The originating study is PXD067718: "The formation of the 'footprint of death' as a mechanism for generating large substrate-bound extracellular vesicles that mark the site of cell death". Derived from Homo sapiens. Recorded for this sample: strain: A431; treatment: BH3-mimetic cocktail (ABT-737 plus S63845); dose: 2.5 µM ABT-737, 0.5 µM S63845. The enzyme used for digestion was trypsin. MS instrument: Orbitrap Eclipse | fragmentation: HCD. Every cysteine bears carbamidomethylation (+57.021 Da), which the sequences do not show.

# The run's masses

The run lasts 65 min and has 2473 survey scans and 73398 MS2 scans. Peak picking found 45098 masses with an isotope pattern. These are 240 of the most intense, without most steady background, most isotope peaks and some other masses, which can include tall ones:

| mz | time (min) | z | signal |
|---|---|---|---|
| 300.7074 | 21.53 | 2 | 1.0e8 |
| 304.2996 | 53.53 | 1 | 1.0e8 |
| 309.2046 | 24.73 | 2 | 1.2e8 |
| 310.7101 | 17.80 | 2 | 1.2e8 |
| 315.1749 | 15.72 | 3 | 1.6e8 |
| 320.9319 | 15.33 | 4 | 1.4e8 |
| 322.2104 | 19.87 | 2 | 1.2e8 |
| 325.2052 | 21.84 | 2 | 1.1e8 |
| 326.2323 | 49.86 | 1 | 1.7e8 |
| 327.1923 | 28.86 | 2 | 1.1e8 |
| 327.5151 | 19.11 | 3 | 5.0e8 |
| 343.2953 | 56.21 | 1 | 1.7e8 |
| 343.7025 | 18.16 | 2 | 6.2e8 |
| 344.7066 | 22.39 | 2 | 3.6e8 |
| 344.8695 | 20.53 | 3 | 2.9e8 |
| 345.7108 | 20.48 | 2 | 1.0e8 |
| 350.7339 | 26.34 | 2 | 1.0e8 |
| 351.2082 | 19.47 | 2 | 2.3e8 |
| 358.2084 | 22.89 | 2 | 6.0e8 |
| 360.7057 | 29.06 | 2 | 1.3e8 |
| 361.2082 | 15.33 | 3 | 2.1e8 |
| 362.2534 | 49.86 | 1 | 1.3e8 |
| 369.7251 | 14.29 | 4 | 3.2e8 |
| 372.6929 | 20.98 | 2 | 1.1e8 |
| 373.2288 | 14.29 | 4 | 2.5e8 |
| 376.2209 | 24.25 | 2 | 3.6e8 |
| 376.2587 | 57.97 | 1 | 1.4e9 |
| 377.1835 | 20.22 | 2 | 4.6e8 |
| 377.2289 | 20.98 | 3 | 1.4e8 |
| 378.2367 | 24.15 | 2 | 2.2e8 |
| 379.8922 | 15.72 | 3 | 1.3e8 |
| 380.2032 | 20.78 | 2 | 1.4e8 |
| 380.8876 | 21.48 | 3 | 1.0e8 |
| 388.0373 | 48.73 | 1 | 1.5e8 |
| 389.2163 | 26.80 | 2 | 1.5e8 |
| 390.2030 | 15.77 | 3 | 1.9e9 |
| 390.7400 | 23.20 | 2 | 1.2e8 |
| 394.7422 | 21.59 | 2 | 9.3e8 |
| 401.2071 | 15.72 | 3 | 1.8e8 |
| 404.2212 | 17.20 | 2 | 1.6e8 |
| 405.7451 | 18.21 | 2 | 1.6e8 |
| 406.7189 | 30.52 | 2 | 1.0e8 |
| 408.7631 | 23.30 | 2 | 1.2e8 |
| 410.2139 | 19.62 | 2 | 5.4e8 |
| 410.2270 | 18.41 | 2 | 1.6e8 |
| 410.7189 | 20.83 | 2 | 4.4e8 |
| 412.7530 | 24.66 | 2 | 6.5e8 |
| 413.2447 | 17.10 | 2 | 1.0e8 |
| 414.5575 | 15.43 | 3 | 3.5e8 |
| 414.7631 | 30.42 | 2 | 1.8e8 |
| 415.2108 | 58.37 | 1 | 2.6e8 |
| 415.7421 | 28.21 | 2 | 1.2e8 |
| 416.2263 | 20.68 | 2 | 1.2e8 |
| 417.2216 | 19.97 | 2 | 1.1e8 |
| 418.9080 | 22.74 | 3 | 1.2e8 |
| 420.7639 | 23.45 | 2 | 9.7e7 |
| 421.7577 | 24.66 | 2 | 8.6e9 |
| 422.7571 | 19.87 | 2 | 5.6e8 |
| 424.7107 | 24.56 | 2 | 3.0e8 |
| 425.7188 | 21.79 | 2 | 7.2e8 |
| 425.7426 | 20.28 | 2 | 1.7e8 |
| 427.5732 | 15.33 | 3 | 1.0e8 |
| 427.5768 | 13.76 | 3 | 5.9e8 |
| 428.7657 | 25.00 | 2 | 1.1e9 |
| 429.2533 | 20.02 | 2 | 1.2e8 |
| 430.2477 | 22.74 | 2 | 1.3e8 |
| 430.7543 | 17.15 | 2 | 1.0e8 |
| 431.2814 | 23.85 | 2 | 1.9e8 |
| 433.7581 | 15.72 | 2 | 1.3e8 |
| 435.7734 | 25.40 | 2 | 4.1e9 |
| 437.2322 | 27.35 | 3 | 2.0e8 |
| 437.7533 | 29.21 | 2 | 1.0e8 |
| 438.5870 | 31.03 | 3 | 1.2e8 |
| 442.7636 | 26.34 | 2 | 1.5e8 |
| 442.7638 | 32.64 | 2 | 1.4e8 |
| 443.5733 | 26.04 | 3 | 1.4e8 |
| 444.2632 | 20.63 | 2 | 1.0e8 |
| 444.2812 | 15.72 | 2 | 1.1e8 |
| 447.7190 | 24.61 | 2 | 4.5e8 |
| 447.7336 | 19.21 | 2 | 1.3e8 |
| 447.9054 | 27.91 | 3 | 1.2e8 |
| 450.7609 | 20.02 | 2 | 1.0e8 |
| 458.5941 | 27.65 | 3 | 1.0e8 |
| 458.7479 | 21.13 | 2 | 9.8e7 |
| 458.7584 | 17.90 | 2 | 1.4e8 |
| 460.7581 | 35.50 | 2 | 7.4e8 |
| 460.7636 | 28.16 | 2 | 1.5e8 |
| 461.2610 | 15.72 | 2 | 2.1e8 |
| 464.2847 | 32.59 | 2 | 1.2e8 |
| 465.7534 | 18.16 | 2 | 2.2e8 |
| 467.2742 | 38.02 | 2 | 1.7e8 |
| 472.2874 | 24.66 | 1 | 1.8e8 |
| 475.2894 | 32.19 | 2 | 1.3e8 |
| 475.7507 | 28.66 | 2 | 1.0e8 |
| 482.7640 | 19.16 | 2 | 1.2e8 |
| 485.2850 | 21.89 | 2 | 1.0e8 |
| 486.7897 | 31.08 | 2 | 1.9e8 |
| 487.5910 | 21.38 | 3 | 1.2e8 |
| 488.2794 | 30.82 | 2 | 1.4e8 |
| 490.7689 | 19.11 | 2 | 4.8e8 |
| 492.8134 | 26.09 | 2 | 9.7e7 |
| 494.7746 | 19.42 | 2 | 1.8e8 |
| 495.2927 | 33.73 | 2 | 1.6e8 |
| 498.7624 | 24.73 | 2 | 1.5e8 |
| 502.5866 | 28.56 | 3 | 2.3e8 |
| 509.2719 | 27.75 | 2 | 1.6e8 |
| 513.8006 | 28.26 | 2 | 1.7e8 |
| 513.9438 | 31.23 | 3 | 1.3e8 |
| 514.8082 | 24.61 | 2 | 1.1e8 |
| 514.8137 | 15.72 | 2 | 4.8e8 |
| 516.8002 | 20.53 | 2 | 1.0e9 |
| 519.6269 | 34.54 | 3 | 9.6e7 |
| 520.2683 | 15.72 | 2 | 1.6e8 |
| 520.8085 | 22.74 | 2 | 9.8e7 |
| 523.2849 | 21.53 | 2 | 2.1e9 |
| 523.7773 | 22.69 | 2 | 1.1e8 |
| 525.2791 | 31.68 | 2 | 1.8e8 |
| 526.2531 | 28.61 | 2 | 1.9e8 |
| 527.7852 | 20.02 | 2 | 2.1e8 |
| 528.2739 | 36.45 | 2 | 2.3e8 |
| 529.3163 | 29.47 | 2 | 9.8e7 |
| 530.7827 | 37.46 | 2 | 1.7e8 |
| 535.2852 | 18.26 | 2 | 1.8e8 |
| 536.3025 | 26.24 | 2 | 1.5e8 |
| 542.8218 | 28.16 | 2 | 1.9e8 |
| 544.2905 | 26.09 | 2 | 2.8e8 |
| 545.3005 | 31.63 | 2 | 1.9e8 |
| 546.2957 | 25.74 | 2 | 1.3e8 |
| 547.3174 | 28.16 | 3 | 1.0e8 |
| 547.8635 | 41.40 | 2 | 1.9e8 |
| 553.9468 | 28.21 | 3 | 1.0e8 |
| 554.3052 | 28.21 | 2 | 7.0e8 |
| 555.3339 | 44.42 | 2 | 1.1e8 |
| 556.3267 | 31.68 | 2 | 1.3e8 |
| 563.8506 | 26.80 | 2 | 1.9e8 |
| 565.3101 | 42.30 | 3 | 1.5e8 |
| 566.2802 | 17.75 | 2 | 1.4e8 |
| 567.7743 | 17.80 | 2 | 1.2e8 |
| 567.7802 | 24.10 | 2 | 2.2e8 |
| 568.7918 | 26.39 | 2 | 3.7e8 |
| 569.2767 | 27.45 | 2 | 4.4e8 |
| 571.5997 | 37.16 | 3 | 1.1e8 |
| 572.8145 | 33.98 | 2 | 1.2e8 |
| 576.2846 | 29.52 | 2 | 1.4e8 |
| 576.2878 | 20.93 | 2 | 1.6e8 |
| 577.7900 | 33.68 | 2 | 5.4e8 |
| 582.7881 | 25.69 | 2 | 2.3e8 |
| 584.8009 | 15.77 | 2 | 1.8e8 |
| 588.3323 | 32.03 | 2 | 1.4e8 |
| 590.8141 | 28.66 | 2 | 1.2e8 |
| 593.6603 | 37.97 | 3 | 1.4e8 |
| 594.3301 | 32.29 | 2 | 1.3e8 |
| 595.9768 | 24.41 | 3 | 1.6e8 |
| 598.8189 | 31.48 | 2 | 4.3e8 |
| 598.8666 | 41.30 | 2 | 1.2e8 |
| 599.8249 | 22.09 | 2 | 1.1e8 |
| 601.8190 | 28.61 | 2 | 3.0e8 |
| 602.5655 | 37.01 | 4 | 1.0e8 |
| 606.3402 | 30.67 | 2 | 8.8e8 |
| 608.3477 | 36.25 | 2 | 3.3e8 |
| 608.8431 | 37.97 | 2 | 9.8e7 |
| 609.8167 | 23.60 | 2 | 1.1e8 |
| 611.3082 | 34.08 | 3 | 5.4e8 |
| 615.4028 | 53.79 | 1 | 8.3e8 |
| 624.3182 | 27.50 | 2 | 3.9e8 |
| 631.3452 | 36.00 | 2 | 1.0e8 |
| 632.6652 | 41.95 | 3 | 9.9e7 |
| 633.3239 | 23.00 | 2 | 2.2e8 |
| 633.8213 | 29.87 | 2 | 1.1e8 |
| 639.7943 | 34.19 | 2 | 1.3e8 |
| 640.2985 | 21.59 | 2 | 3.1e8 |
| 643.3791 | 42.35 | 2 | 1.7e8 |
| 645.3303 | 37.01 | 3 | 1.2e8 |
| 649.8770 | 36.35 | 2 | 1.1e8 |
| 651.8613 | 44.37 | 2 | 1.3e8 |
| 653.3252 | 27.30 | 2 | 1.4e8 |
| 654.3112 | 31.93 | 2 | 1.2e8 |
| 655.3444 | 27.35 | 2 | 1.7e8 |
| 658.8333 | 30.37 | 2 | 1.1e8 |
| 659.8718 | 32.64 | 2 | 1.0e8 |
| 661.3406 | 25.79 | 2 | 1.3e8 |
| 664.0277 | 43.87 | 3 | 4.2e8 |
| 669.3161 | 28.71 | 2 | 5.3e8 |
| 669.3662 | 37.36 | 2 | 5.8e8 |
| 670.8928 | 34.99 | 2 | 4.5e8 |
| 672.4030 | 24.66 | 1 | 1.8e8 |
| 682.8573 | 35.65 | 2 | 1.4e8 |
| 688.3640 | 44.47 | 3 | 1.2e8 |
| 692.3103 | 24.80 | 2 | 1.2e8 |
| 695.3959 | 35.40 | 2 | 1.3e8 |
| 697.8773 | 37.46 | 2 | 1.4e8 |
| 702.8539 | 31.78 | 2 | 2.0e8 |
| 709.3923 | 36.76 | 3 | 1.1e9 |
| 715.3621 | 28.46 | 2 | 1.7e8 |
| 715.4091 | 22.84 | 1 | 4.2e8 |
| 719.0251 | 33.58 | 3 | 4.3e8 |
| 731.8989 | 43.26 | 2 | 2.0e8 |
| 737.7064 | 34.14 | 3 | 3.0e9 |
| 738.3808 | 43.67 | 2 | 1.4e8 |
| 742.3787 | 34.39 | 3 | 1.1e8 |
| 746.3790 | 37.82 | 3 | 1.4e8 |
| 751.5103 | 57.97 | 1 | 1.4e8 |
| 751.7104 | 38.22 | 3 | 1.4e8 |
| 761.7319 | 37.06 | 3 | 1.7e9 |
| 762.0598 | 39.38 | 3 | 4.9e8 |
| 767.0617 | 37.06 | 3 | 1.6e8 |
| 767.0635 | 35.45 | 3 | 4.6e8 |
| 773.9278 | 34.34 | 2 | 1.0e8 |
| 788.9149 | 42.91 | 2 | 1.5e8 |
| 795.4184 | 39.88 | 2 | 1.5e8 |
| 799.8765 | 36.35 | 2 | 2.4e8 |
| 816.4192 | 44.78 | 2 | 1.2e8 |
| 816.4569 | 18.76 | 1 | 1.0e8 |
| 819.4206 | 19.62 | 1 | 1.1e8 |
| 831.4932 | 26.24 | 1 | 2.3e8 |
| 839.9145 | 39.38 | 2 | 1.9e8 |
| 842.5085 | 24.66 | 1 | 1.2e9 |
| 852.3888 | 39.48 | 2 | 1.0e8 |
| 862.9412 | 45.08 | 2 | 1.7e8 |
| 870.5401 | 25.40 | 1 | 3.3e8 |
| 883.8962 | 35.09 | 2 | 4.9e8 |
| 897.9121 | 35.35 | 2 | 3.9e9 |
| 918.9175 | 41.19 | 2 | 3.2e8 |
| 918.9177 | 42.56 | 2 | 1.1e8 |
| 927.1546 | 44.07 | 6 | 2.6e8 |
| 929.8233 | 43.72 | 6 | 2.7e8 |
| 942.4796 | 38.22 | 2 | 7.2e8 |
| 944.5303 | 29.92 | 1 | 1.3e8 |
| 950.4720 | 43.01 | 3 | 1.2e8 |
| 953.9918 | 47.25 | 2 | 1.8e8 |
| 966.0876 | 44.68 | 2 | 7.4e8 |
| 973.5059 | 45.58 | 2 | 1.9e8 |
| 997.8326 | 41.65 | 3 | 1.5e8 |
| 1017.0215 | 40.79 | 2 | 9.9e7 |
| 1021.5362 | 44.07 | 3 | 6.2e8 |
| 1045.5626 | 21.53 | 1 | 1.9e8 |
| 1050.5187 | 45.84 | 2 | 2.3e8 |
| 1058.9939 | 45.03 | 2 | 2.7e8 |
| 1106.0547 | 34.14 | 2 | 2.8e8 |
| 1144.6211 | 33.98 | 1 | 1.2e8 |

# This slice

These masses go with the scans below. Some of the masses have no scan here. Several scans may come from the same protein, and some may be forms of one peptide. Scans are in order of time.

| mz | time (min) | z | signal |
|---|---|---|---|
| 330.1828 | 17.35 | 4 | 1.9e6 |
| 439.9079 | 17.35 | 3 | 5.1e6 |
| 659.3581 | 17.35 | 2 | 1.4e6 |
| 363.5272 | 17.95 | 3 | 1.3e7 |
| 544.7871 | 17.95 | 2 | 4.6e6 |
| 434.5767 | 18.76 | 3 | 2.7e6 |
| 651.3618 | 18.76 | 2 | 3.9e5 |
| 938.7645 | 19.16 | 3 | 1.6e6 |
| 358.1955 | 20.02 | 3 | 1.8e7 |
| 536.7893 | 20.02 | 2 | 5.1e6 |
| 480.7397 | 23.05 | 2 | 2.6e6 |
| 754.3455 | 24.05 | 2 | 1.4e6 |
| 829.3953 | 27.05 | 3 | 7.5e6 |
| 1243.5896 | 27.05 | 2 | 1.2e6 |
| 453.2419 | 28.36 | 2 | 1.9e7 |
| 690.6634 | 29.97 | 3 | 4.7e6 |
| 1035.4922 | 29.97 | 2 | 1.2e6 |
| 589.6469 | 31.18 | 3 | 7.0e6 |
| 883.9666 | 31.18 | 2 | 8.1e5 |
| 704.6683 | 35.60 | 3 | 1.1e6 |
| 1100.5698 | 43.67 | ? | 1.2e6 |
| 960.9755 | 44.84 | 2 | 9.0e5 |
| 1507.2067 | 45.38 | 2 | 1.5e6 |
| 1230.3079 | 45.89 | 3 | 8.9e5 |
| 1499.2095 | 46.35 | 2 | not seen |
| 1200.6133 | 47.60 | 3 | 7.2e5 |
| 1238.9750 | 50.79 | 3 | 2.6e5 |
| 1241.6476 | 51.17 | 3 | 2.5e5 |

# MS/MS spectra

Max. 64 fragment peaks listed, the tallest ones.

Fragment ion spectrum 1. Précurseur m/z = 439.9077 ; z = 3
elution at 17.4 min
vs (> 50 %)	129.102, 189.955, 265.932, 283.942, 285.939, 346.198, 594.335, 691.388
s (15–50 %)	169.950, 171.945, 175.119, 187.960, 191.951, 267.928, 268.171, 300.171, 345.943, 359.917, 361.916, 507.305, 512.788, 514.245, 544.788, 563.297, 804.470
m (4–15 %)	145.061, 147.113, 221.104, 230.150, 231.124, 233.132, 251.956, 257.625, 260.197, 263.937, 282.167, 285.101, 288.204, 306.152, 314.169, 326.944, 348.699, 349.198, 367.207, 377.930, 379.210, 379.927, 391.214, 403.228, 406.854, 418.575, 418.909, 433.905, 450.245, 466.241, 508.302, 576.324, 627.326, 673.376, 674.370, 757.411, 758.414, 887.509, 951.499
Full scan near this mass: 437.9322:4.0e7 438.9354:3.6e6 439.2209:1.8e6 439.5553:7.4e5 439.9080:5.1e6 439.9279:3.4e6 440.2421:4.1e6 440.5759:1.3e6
Top hit: TKHM(+15.99)LPSGFRK (very strong, 99%)
Assignments:
y1-H2O	129.102
y1	147.113
b2	230.150
b4²⁺	257.625
b5²⁺	314.169
y6²⁺	346.198
b3-H2O	349.198
b3	367.207
parent-CH4SO³⁺	418.575
parent-CH4SO³⁺ 13C	418.909
parent-H2O³⁺	433.905
b4-CH4SO	450.245
y4	507.305
y9-CH4SO²⁺	512.788
b4	514.245
y9²⁺	544.788
y5-H2O	576.324
y5	594.335
b5	627.326
y6-H2O	673.376
y6-NH3	674.370
y6	691.388
y7	804.470
y8-CH4SO	887.509
y8	951.499

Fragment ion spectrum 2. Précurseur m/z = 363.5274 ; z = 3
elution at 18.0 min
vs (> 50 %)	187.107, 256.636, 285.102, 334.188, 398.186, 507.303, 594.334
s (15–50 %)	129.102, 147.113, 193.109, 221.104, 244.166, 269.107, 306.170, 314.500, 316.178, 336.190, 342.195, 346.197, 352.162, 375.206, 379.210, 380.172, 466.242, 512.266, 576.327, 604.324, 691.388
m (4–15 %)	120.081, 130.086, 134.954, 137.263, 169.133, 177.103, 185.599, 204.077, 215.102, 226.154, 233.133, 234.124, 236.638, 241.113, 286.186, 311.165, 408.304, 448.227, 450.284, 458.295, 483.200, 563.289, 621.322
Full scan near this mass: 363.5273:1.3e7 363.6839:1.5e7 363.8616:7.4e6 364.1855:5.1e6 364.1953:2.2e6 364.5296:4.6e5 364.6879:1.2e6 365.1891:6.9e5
Compared with scan 1, this peptide measures about 229.14 Da lighter. The peaks in common include that scan's y1, y4, y5, y6 and y6²⁺. Moved by the same mass: that scan's b4 to 285.102 (b2 here), b5 to 398.186 (b3 here).
Top hit: HM(+15.99)LPSGFRK (very strong, 99%)
Assignments:
immonium F	120.081
y1-H2O	129.102
y1-NH3	130.086
y1	147.113
b2-CH4SO	221.104
b2	285.102
y2-NH3	286.186
b3-CH4SO	334.188
parent-CH4SO³⁺	342.195
y6²⁺	346.197
b3-H2O	380.172
b3	398.186
int. SGFR	448.227
y3	450.284
y4	507.303
y5-H2O	576.327
y5	594.334
y6	691.388

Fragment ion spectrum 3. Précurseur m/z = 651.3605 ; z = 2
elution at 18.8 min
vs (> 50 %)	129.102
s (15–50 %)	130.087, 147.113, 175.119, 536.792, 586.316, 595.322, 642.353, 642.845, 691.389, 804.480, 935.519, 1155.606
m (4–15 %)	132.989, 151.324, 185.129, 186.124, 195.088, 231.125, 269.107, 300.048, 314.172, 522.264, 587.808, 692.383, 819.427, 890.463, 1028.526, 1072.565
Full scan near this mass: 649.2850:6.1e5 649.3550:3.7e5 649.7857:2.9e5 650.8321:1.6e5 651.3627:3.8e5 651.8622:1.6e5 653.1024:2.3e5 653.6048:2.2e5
Against scan 1, this peptide measures about 15.99 Da lighter. Shared peaks include that scan's y1, y6 and y7. Shifted by that mass, divided by the ion's charge: that scan's y8 to 935.519, y9²⁺ to 536.792.
Top hit: TKHMLPSGFRK (very strong, 99%)
Assignments:
y1-H2O	129.102
y1-NH3	130.087
y1	147.113
int. HM	269.107
y9²⁺	536.792
parent-H2O²⁺	642.353
parent-NH3²⁺	642.845
y6	691.389
y7	804.480
y8	935.519
y9	1072.565
b10	1155.606

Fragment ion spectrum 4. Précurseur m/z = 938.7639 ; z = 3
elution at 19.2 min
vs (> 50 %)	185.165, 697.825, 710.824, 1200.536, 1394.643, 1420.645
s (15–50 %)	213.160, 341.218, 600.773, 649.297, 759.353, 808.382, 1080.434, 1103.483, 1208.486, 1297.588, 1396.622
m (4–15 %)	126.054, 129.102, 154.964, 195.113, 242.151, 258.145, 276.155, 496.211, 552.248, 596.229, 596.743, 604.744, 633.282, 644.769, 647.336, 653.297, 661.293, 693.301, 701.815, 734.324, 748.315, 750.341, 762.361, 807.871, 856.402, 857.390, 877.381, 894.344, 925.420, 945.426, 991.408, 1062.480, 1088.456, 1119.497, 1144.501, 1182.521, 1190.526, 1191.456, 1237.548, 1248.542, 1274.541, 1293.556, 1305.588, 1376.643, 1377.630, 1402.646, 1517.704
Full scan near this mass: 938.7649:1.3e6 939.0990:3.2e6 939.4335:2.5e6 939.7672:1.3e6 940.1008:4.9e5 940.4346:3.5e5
Top hit: VIQWCTHHKDDPPPPEDDENKEK (very strong, 99%)
Assignments:
y1-H2O	129.102
a2	185.165
int. PP	195.113
b2	213.160
int. IQ	242.151
y2-H2O	258.145
y2	276.155
b3	341.218
int. HKDD	496.211
y9²⁺	552.248
y10²⁺	600.773
y5	647.336
y11²⁺	649.297
y12²⁺	697.825
b11-H2O²⁺	701.815
b11²⁺	710.824
b12-H2O²⁺	750.341
b12²⁺	759.353
y6	762.361
b13²⁺	807.871
b14²⁺	856.402
y7	877.381
y16²⁺	945.426
b8	1062.480
y9	1103.483
y19²⁺	1144.501
y10-H2O	1182.521
y10	1200.536
y20²⁺	1237.548
y11	1297.588
y12-H2O	1376.643
y12-NH3	1377.630
y12	1394.643
b11-H2O	1402.646
b11	1420.645
b12	1517.704

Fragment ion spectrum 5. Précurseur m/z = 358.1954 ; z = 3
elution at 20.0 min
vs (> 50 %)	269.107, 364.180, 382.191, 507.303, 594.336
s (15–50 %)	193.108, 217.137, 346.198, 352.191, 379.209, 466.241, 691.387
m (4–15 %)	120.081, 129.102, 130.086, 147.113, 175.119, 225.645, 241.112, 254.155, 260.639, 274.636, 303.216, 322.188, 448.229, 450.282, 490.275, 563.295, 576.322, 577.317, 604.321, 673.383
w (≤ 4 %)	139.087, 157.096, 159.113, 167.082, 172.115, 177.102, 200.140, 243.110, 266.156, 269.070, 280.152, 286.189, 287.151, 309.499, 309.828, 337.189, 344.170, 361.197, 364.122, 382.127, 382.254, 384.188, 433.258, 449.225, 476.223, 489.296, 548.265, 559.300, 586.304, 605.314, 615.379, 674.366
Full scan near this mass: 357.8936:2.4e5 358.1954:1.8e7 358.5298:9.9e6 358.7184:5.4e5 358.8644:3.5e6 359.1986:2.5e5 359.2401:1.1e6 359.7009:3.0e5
Against scan 2, this peptide measures about 16.00 Da lighter. Shared peaks include that scan's y1, y3, y4, y5, y6 and y6²⁺. Moved by the same mass: scan 2's b2 to 269.107, b3 to 382.191.
Top hit: HMLPSGFRK (very strong, 99%)
Assignments:
immonium F	120.081
y1-H2O	129.102
y1-NH3	130.086
y1	147.113
y3²⁺	225.645
a2	241.112
y4²⁺	254.155
b2	269.107
b5-H2O²⁺	274.636
y2-NH3	286.189
y2	303.216
y6-H2O²⁺	337.189
y6²⁺	346.198
parent-H2O³⁺	352.191
int. GFR	361.197
b3-H2O	364.180
b3	382.191
y3-NH3	433.258
int. SGFR	448.229
y3	450.282
y4-H2O	489.296
y4-NH3	490.275
y4	507.303
b5-H2O	548.265
y5-H2O	576.322
y5	594.336
y6-H2O	673.383
y6-NH3	674.366
y6	691.387

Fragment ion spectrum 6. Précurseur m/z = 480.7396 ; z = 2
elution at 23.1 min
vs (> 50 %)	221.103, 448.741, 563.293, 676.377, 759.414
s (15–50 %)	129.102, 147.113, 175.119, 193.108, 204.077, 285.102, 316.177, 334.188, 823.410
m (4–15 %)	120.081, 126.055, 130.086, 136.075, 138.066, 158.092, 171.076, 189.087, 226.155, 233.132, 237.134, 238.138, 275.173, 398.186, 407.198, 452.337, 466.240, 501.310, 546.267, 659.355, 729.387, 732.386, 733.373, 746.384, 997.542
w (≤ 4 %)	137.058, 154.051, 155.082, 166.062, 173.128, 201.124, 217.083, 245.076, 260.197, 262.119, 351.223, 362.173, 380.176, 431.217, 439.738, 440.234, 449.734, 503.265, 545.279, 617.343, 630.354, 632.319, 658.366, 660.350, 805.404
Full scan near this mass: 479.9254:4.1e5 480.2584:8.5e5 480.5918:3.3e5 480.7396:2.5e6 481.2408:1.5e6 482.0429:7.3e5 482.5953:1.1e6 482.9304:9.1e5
Compared with scan 2, the neutral mass is about 128.10 Da lighter. Shared peaks include scan 2's b2 and b3. Shifted by that mass: scan 2's y5 to 466.240 (y4 here), y6 to 563.293 (y5 here).
Top hit: HM(+15.99)LPSGFR (very strong, 99%)
Assignments:
immonium F	120.081
y1-NH3	158.092
y1	175.119
b2-CH4SO	221.103
b2	285.102
b3-CH4SO	334.188
b3-H2O	380.176
b3	398.186
parent-CH4SO²⁺	448.741
y4	466.240
y5-H2O	545.279
y5-NH3	546.267
y5	563.293
y6-H2O	658.366
y6-NH3	659.355
y6	676.377
y7-CH4SO	759.414
y7-H2O	805.404
y7	823.410

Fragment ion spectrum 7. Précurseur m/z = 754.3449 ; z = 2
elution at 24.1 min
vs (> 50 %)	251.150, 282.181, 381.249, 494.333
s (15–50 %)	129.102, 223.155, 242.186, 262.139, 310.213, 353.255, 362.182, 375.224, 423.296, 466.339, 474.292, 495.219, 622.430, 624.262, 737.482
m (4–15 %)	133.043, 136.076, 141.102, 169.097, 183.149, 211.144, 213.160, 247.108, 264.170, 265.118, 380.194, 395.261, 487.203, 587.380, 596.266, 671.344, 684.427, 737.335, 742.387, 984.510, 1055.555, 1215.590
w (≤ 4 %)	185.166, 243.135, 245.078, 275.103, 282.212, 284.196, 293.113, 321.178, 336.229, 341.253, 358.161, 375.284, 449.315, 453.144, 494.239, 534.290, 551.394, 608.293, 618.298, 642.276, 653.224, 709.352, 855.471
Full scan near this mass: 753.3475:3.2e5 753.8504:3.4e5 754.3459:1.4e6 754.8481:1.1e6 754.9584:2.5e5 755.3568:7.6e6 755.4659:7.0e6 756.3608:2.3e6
Top hit: (+42.01)-SYCAEIAHNVSSK (very weak, 35%)
Assignments:
y1-H2O	129.102
immonium C(cam)	133.043
immonium Y	136.076
a2	265.118
b2-H2O	275.103
b2	293.113
y3	321.178
b3	453.144
y5	534.290
y11²⁺	608.293
b5	653.224
y6	671.344
y7	742.387
y8	855.471
y9	984.510
y10	1055.555
y11	1215.590

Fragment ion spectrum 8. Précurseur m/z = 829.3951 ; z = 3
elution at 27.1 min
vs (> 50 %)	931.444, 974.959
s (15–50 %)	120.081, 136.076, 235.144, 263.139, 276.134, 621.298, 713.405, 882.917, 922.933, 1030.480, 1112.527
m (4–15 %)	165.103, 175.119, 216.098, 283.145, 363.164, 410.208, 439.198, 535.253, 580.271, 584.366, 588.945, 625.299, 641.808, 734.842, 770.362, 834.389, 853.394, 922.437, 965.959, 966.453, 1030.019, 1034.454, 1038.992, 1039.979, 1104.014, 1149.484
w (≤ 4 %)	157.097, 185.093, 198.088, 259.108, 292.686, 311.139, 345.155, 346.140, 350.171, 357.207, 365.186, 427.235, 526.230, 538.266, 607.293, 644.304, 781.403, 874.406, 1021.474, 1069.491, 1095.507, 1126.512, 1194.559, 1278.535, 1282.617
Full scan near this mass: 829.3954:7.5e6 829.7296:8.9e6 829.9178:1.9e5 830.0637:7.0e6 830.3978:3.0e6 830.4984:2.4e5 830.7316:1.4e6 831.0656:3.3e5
Top hit: VYFQSPPGAAGEGPGGADDEGPVRR (very strong, 99%)
Assignments:
immonium F	120.081
immonium Y	136.076
int. SP-CO	157.097
y1	175.119
int. SP	185.093
int. QS-H2O	198.088
int. QS	216.098
a2	235.144
b2	263.139
int. FQ	276.134
int. YF-CO	283.145
y5²⁺	292.686
int. YF	311.139
int. FQS-H2O	345.155
y6²⁺	357.207
int. FQS	363.164
b3	410.208
int. YFQ	439.198
int. YFQS	526.230
b4	538.266
y5	584.366
b5-H2O	607.293
b5	625.299
y13²⁺	641.808
y6	713.405
y15²⁺	734.842
y16²⁺	770.362
y18²⁺	834.389
y19-NH3²⁺	874.406
y19²⁺	882.917
y20-H2O²⁺	922.437
y20-NH3²⁺	922.933
y20²⁺	931.444
y21-H2O²⁺	965.959
y21-NH3²⁺	966.453
y21²⁺	974.959
y22-NH3²⁺	1030.480
y22²⁺	1038.992
y23-NH3²⁺	1104.014
y23²⁺	1112.527
y13	1282.617

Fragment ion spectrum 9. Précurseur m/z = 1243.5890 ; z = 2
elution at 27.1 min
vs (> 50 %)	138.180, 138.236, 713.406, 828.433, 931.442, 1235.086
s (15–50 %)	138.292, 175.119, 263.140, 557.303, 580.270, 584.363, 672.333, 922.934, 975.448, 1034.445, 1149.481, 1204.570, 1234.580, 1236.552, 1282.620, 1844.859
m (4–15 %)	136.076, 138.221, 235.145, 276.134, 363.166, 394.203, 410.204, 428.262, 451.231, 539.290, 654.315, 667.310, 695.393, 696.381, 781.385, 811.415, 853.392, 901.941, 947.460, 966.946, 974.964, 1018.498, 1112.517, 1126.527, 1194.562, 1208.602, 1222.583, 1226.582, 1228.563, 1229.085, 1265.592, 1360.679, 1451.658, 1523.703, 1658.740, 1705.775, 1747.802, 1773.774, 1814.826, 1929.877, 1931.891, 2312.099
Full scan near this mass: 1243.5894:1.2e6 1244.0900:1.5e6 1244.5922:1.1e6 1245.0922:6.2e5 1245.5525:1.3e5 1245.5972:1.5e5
The same neutral mass as scan 8, in a different charge state and at about the same time. The peaks in common include scan 8's b3, y1, y5, y6, y13, y20²⁺, y21²⁺ and y23²⁺.
Top hit: VYFQSPPGAAGEGPGGADDEGPVRR (strong, 90%)
Assignments:
immonium Y	136.076
y1	175.119
a2	235.145
b2	263.140
int. FQ	276.134
int. FQS	363.166
b3	410.204
int. PPGAAG	451.231
y5	584.363
y6-H2O	695.393
y6-NH3	696.381
y6	713.406
y7-NH3	811.415
y7	828.433
y20-NH3²⁺	922.934
y20²⁺	931.442
b9	947.460
y21²⁺	974.964
b10	1018.498
y23²⁺	1112.517
b12	1204.570
parent-H2O²⁺	1234.580
parent-NH3²⁺	1235.086
y13-NH3	1265.592
y13	1282.620
y15-NH3	1451.658
b18	1658.740
y19-NH3	1747.802
b19	1773.774
y20-NH3	1844.859
y21-NH3	1931.891
b24	2312.099

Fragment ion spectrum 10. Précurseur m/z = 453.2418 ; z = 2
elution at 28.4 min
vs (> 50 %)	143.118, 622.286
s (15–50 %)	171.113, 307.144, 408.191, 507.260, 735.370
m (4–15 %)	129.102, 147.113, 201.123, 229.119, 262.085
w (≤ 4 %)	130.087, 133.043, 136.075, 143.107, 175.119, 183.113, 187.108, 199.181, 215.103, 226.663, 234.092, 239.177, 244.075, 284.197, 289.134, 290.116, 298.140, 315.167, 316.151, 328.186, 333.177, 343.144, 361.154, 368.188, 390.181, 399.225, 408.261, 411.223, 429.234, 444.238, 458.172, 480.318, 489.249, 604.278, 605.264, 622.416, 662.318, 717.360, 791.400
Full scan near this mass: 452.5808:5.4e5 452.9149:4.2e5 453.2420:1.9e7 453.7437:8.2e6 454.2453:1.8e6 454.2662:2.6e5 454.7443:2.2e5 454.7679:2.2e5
Top hit: GLLDVTCK (very strong, 99%)
Assignments:
y1-H2O	129.102
y1-NH3	130.087
immonium C(cam)	133.043
a2	143.118
y1	147.113
b2	171.113
int. VT-H2O	183.113
int. DV-CO	187.108
int. VT	201.123
int. DV	215.103
int. LD	229.119
int. TC-CO	234.092
int. TC-H2O	244.075
int. TC	262.085
b3	284.197
y2-H2O	289.134
y2-NH3	290.116
int. DVT-H2O	298.140
y2	307.144
int. DVT	316.151
int. LDV	328.186
int. VTC-H2O	343.144
int. VTC	361.154
y6²⁺	368.188
y3-H2O	390.181
b4	399.225
y3	408.191
int. LDVT	429.234
parent-H2O²⁺	444.238
y4-H2O	489.249
y4	507.260
y5-H2O	604.278
y5-NH3	605.264
y5	622.286
y6-H2O	717.360
y6	735.370

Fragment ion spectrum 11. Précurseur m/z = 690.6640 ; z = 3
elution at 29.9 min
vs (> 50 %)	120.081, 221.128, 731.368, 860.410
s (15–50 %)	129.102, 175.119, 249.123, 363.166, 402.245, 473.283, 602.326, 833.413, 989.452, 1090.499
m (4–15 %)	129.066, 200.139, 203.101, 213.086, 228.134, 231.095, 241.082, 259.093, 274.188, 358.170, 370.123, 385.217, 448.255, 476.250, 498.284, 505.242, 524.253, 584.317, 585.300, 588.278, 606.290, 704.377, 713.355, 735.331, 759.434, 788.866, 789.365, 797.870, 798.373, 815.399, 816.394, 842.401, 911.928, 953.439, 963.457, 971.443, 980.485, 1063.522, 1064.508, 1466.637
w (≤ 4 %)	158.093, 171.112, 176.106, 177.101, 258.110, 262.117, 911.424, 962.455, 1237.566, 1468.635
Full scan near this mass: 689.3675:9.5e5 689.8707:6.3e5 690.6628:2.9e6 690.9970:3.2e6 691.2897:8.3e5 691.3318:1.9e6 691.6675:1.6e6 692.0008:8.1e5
Top hit: TFNIKNDFTEEEEAQVR (very strong, 99%)
Assignments:
immonium F	120.081
y1-NH3	158.093
y1	175.119
int. NI-CO	200.139
int. TE-CO	203.101
int. TE-H2O	213.086
a2	221.128
int. NI	228.134
int. TE	231.095
int. EE-H2O	241.082
b2	249.123
int. EE	259.093
int. FN	262.117
y2	274.188
int. KND	358.170
b3	363.166
y3-NH3	385.217
y3	402.245
a4	448.255
y4	473.283
b4	476.250
int. KNDF	505.242
y5-H2O	584.317
y5-NH3	585.300
y5	602.326
y6-H2O	713.355
y6	731.368
y13-H2O²⁺	788.866
y13-H2O²⁺ 13C	789.365
y13²⁺	797.870
y13²⁺ 13C	798.373
b7-H2O	815.399
b7-NH3	816.394
b7	833.413
y7-H2O	842.401
y7	860.410
b8-NH3	963.457
y8-H2O	971.443
b8	980.485
y8	989.452
b9-H2O	1063.522
b9-NH3	1064.508
y9	1090.499
y10	1237.566
y12	1466.637

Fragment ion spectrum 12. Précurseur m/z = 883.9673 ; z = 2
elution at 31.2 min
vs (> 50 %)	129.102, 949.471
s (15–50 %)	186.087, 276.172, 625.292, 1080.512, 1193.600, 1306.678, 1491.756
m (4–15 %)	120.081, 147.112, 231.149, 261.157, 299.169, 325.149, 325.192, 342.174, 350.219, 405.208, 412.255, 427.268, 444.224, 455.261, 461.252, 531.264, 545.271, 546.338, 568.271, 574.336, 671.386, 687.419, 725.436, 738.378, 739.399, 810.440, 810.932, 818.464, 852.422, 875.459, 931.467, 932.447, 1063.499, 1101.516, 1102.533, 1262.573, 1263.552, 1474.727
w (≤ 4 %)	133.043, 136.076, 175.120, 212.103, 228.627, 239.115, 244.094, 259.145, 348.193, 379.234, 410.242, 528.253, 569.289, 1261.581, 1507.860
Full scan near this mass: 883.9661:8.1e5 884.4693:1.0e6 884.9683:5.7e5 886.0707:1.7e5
Top hit: FKGQILMPNIGYGSNK (very strong, 99%)
Assignments:
immonium F	120.081
y1-H2O	129.102
immonium Y	136.076
y1	147.112
int. GQ	186.087
int. PN	212.103
b2-NH3	259.145
y2	261.157
b2	276.172
int. GQI	299.169
y3	348.193
y4	405.208
int. GQIL	412.255
int. KGQI	427.268
b4-NH3	444.224
b4	461.252
int. PNIGY	545.271
a5	546.338
y5	568.271
b5	574.336
y6	625.292
b6	687.419
y7	738.378
y15²⁺	810.440
b7	818.464
y8	852.422
parent-NH3²⁺	875.459
y9-H2O	931.467
y9-NH3	932.447
y9	949.471
y10-NH3	1063.499
y10	1080.512
y11	1193.600
y12	1306.678
y14-NH3	1474.727
y14	1491.756

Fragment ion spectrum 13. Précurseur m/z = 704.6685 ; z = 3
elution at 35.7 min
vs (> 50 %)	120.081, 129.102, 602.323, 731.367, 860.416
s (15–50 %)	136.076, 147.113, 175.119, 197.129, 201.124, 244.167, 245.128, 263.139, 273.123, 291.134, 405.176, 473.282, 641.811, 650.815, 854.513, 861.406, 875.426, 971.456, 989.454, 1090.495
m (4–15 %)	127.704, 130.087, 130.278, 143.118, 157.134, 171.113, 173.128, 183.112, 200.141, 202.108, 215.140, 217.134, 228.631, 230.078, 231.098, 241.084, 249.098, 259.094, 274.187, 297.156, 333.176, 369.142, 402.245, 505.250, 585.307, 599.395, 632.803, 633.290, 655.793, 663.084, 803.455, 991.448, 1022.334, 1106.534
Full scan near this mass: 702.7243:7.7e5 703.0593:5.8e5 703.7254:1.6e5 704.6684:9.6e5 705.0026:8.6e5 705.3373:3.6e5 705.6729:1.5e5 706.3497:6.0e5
Against scan 11, this peptide measures about 42.01 Da heavier. The peaks in common include that scan's y2, y3, y4, y5, y6, y7, y8 and y9. Moved by the same mass: that scan's b2 to 291.134, b3 to 405.176, b7 to 875.426.
Top hit: (+42.01)-TFNIKNDFTEEEEAQVR (strong, 90%)
Assignments:
immonium F	120.081
y1	175.119
y4-NH3²⁺	228.631
int. ND	230.078
int. TE	231.098
int. EE	259.094
a2	263.139
b2-H2O	273.123
y2	274.187
b2	291.134
y3	402.245
b3	405.176
y4	473.282
y5	602.323
y6	731.367
y7	860.416
b7	875.426
y8	989.454
y9	1090.495

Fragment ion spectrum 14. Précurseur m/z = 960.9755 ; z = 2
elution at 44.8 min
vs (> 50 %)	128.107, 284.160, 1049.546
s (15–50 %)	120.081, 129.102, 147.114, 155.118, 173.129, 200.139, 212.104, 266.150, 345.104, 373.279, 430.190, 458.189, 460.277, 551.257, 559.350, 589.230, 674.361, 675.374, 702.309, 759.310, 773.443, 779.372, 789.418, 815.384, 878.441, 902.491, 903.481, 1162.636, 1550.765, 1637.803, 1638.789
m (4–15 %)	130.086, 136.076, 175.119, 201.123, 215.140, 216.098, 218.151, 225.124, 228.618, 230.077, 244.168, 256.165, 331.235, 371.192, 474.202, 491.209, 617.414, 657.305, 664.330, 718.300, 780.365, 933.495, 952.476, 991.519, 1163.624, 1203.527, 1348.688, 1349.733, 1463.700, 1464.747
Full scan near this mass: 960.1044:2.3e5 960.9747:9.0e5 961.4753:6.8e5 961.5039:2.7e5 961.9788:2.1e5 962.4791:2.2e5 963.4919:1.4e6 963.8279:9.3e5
Top hit: (+42.01)-LQSSDGEIFEVDVEIAK (strong, 90%)
Assignments:
immonium F	120.081
a1	128.107
y1-H2O	129.102
y1-NH3	130.086
y1	147.114
y2-H2O	200.139
y2-NH3	201.123
int. QS	216.098
y2	218.151
a2	256.165
b2-H2O	266.150
b2	284.160
y3	331.235
b3	371.192
y4	460.277
y5	559.350
y6	674.361
b7	759.310
y7	773.443
y8	902.491
parent-NH3²⁺	952.476
y9	1049.546
y10	1162.636
y12	1348.688
y13	1463.700
y14	1550.765
y15	1637.803

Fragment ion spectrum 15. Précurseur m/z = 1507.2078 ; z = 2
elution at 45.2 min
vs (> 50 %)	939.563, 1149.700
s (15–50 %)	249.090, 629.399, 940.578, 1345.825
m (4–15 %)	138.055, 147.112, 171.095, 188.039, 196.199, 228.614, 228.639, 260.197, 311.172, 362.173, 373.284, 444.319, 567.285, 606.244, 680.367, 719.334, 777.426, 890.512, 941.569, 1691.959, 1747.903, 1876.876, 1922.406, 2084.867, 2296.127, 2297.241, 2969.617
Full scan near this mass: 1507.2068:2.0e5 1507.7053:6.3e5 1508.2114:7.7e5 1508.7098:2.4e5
Top hit: TM(+15.99)LEDLGMDDEGDDDPVPLPNVNAAILK (strong, 90%)
Assignments:
y1	147.112
b2	249.090
y2	260.197
int. PNV	311.172
b3	362.173
y3	373.284
y4	444.319
int. PNVNAA	567.285
b5	606.244
y6	629.399
b6	719.334
y9	939.563
y11	1149.700
y13	1345.825

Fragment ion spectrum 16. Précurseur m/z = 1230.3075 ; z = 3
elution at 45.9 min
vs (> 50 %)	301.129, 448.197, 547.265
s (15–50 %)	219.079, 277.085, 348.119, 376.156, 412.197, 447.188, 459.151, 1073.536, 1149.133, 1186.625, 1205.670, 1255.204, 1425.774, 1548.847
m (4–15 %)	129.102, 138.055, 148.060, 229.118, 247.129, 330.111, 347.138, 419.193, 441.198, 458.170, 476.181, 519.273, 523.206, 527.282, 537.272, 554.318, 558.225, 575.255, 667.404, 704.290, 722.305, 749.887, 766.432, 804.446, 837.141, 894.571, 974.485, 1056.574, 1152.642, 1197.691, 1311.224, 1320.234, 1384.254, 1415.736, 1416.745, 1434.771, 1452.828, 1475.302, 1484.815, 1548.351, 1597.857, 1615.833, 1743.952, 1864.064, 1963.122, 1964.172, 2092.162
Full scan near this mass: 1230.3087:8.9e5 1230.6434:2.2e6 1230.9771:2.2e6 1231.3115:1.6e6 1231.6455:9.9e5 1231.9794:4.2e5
Top hit: YHFVPGTTAVLTQTVKPLTLELVEETVQAM(+15.99)EVE (very strong, 99%)
Assignments:
y1	148.060
int. AM(+15.99)	219.079
y2-H2O	229.118
y2	247.129
int. M(+15.99)E	277.085
b2	301.129
int. QAM(+15.99)	347.138
int. M(+15.99)EV	376.156
int. AM(+15.99)EV	447.188
b3	448.197
int. QAM(+15.99)E	476.181
a4	519.273
y4	523.206
int. PGTTAV	527.282
b10²⁺	537.272
b4	547.265
int. PLTLE	554.318
int. PLTLEL	667.404
y6-H2O	704.290
y6	722.305
b14-H2O²⁺	749.887
b10	1073.536
b21²⁺	1149.133
b11	1186.625
b22²⁺	1205.670
b23²⁺	1255.204
b24-NH3²⁺	1311.224
b25²⁺	1384.254
b13	1415.736
b13 13C	1416.745
b26-H2O²⁺	1425.774
b26²⁺	1434.771
b27-H2O²⁺	1475.302
b28²⁺	1548.351
b28²⁺ 13C	1548.847
b15	1615.833
b16	1743.952

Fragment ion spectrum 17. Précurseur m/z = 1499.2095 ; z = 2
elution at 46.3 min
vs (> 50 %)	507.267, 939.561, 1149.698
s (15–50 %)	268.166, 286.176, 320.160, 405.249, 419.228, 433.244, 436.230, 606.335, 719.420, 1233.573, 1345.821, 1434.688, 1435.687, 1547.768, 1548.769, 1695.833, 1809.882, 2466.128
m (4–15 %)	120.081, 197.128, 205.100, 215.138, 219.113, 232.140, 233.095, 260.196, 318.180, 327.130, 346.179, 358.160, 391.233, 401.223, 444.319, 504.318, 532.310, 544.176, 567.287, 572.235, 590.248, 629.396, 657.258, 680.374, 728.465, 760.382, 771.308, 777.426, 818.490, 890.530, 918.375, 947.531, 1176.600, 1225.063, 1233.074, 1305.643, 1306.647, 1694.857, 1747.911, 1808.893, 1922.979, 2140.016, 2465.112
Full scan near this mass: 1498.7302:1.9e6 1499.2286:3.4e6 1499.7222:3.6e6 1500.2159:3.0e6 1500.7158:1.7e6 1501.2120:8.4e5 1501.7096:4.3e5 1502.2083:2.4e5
Relative to scan 15, the neutral mass is about 16.00 Da lighter. Recurring here: that scan's y2, y4, y6, y9, y11 and y13. Shifted by that mass: scan 15's b2 to 233.095, b3 to 346.179, b5 to 590.248.
Top hit: TMLEDLGMDDEGDDDPVPLPNVNAAILK (strong, 90%)
Assignments:
a2	205.100
b2	233.095
y2	260.196
a3	318.180
b3	346.179
int. LED	358.160
y4	444.319
int. PVPLP	504.318
int. PNVNAA	567.287
b5-H2O	572.235
b5	590.248
y6	629.396
y7	728.465
y9	939.561
y11	1149.698
y13	1345.821
y17	1747.911
Likely also present: ITAFVPNDGCLNFIEENDEVLVAGFGR (2+, m/z 1498.73): b2 215.138, y2 232.140, b3 286.176, b4 433.244, y4 436.230, y5 507.267, b5 532.310, y6 606.335, y7 719.420, y8 818.490, y9 947.531, y11 1176.600, y12 1305.643, y13 1434.688, y14 1547.768

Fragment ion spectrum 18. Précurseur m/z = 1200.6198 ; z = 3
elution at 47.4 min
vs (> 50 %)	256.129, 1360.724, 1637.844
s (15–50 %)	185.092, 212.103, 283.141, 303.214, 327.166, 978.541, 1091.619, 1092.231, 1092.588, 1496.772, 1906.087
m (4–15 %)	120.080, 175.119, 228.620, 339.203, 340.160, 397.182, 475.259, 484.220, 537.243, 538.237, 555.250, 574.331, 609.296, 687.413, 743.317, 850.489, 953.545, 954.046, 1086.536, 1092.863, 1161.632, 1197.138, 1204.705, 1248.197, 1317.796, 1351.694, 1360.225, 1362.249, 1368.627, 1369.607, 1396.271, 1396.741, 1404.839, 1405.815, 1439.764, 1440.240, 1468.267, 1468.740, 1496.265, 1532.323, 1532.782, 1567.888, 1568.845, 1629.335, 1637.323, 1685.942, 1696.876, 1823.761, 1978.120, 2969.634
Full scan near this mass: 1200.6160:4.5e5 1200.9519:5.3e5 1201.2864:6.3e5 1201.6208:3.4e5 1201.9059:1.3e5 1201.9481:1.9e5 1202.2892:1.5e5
Top hit: (+42.01)-AAAAPNAGGSAPETAGSAEAPLQYSLLLQYLVGDKR (very strong, 99%)
Assignments:
y1	175.119
b2	185.092
int. PN	212.103
b3	256.129
int. APN	283.141
y2	303.214
b4	327.166
int. PLQ	339.203
int. PNAG	340.160
int. PNAGG	397.182
y4	475.259
y5	574.331
b7	609.296
y6	687.413
y7	850.489
y16²⁺	953.545
y16²⁺ 13C	954.046
y8	978.541
y9	1091.619
y10	1204.705
y11	1317.796
y25-NH3²⁺	1351.694
y25²⁺	1360.225
y12	1404.839
y29²⁺	1496.265
y29²⁺ 13C	1496.772
y13	1567.888
y32²⁺	1637.323
y16	1906.087

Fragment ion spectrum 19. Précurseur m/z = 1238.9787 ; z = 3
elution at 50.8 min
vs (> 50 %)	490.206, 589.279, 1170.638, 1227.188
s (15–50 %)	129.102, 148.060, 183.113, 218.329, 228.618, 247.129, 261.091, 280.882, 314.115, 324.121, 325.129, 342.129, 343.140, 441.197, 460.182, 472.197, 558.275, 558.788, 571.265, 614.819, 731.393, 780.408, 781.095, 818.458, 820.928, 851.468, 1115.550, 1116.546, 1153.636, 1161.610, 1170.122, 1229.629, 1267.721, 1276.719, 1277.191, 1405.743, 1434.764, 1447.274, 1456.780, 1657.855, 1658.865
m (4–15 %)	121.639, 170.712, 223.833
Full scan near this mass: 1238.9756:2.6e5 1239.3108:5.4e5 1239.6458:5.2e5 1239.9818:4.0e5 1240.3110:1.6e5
Top hit: (+42.01)-YHFVPGTTAVLTQTVKPLTLELVEETVQAMEVE (very weak, 35%)
Assignments:
y1	148.060
y2	247.129
int. ME	261.091
b2-H2O	325.129
b2	343.140
int. QAME	460.182
b3-H2O	472.197
b3	490.206
b10²⁺	558.275
b4-H2O	571.265
b4	589.279
b11²⁺	614.819
b10	1115.550
b10 13C	1116.546
b21-NH3²⁺	1161.610
b21²⁺	1170.122
b26-NH3²⁺	1447.274
b15	1657.855
b15 13C	1658.865

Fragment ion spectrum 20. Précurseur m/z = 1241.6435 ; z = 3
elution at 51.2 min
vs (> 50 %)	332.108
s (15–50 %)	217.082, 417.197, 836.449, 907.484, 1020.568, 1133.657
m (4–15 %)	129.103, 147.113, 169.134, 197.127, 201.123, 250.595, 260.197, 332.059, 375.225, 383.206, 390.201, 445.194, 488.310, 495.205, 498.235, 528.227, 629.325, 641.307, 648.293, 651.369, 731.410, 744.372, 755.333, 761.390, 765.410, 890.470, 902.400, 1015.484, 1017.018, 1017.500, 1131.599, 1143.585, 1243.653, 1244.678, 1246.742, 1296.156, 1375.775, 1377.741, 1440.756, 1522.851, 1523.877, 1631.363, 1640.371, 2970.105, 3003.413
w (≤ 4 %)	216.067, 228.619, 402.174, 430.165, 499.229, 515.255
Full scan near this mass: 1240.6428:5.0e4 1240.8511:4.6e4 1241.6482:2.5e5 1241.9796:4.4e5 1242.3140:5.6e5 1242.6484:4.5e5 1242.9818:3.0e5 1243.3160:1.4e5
Top hit: TDDIPVWDQEFLKVDQGTLFELILAANYLDIK (very strong, 99%)
Assignments:
y1-H2O	129.103
y1	147.113
int. PV-CO	169.134
int. PV	197.127
b2	217.082
y2	260.197
b3	332.108
y3	375.225
y6²⁺	383.206
int. EFL	390.201
a4	417.197
b4	445.194
y4	488.310
int. PVWD	498.235
b6	641.307
y5	651.369
int. PVWDQE	755.333
y6	765.410
y7	836.449
y8-NH3	890.470
y8	907.484
y9	1020.568
y10	1133.657
y11	1246.742
y12	1375.775
y13	1522.851
y28-NH3²⁺	1631.363

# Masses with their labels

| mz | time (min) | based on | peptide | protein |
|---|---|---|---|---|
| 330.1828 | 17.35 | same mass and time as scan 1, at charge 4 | TKHM(+15.99)LPSGFRK | RPL32 |
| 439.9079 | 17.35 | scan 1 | TKHM(+15.99)LPSGFRK | RPL32 |
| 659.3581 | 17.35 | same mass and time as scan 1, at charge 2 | TKHM(+15.99)LPSGFRK | RPL32 |
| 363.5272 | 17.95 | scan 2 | HM(+15.99)LPSGFRK | RPL32 |
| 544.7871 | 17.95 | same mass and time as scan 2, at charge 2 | HM(+15.99)LPSGFRK | RPL32 |
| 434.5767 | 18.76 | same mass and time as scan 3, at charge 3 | TKHMLPSGFRK | RPL32 |
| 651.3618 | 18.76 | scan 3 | TKHMLPSGFRK | RPL32 |
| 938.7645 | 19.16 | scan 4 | VIQWCTHHKDDPPPPEDDENKEK | SKP1 |
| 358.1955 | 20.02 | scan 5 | HMLPSGFRK | RPL32 |
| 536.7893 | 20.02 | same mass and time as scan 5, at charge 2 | HMLPSGFRK | RPL32 |
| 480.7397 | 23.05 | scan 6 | HM(+15.99)LPSGFR | RPL32 |
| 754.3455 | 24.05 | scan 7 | (+42.01)-SYCAEIAHNVSSK (only a guess) | RPL32, if the peptide is right |
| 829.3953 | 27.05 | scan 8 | VYFQSPPGAAGEGPGGADDEGPVRR | PPP1R14B |
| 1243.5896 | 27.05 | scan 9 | VYFQSPPGAAGEGPGGADDEGPVRR | PPP1R14B |
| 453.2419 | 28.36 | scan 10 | GLLDVTCK | SKP1 |
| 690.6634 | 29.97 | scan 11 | TFNIKNDFTEEEEAQVR | SKP1 |
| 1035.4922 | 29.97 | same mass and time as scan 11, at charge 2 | TFNIKNDFTEEEEAQVR | SKP1 |
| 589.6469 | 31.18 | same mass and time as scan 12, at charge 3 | FKGQILMPNIGYGSNK | RPL32 |
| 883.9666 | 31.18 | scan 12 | FKGQILMPNIGYGSNK | RPL32 |
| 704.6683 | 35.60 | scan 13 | (+42.01)-TFNIKNDFTEEEEAQVR | SKP1 |
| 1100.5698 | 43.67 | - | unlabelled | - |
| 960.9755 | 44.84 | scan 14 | (+42.01)-LQSSDGEIFEVDVEIAK | SKP1 |
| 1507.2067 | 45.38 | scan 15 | TM(+15.99)LEDLGMDDEGDDDPVPLPNVNAAILK | SKP1 |
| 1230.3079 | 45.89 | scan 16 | YHFVPGTTAVLTQTVKPLTLELVEETVQAM(+15.99)EVE | PSMB10 |
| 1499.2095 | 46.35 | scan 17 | TMLEDLGMDDEGDDDPVPLPNVNAAILK | SKP1 |
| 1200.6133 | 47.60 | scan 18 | (+42.01)-AAAAPNAGGSAPETAGSAEAPLQYSLLLQYLVGDKR | TIMM22 |
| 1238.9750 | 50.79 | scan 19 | (+42.01)-YHFVPGTTAVLTQTVKPLTLELVEETVQAMEVE (only a guess) | PSMB10, if the peptide is right |
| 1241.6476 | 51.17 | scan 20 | TDDIPVWDQEFLKVDQGTLFELILAANYLDIK | SKP1 |

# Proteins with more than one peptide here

- Scans 1, 2, 3, 5, 6 and 12: 4 peptides of Large ribosomal subunit protein eL32 (RPL32, P62910). These scans cover residues 49-64 and 66-76 of its 135 residues. Scan 7 may belong here too.
- Scans 4, 10, 11, 13, 14, 15, 17 and 20: 6 peptides of S-phase kinase-associated protein 1 (SKP1, P63208). These scans cover residues 6-22, 29-56, 58-80, 82-121 and 138-154 of its 163 residues.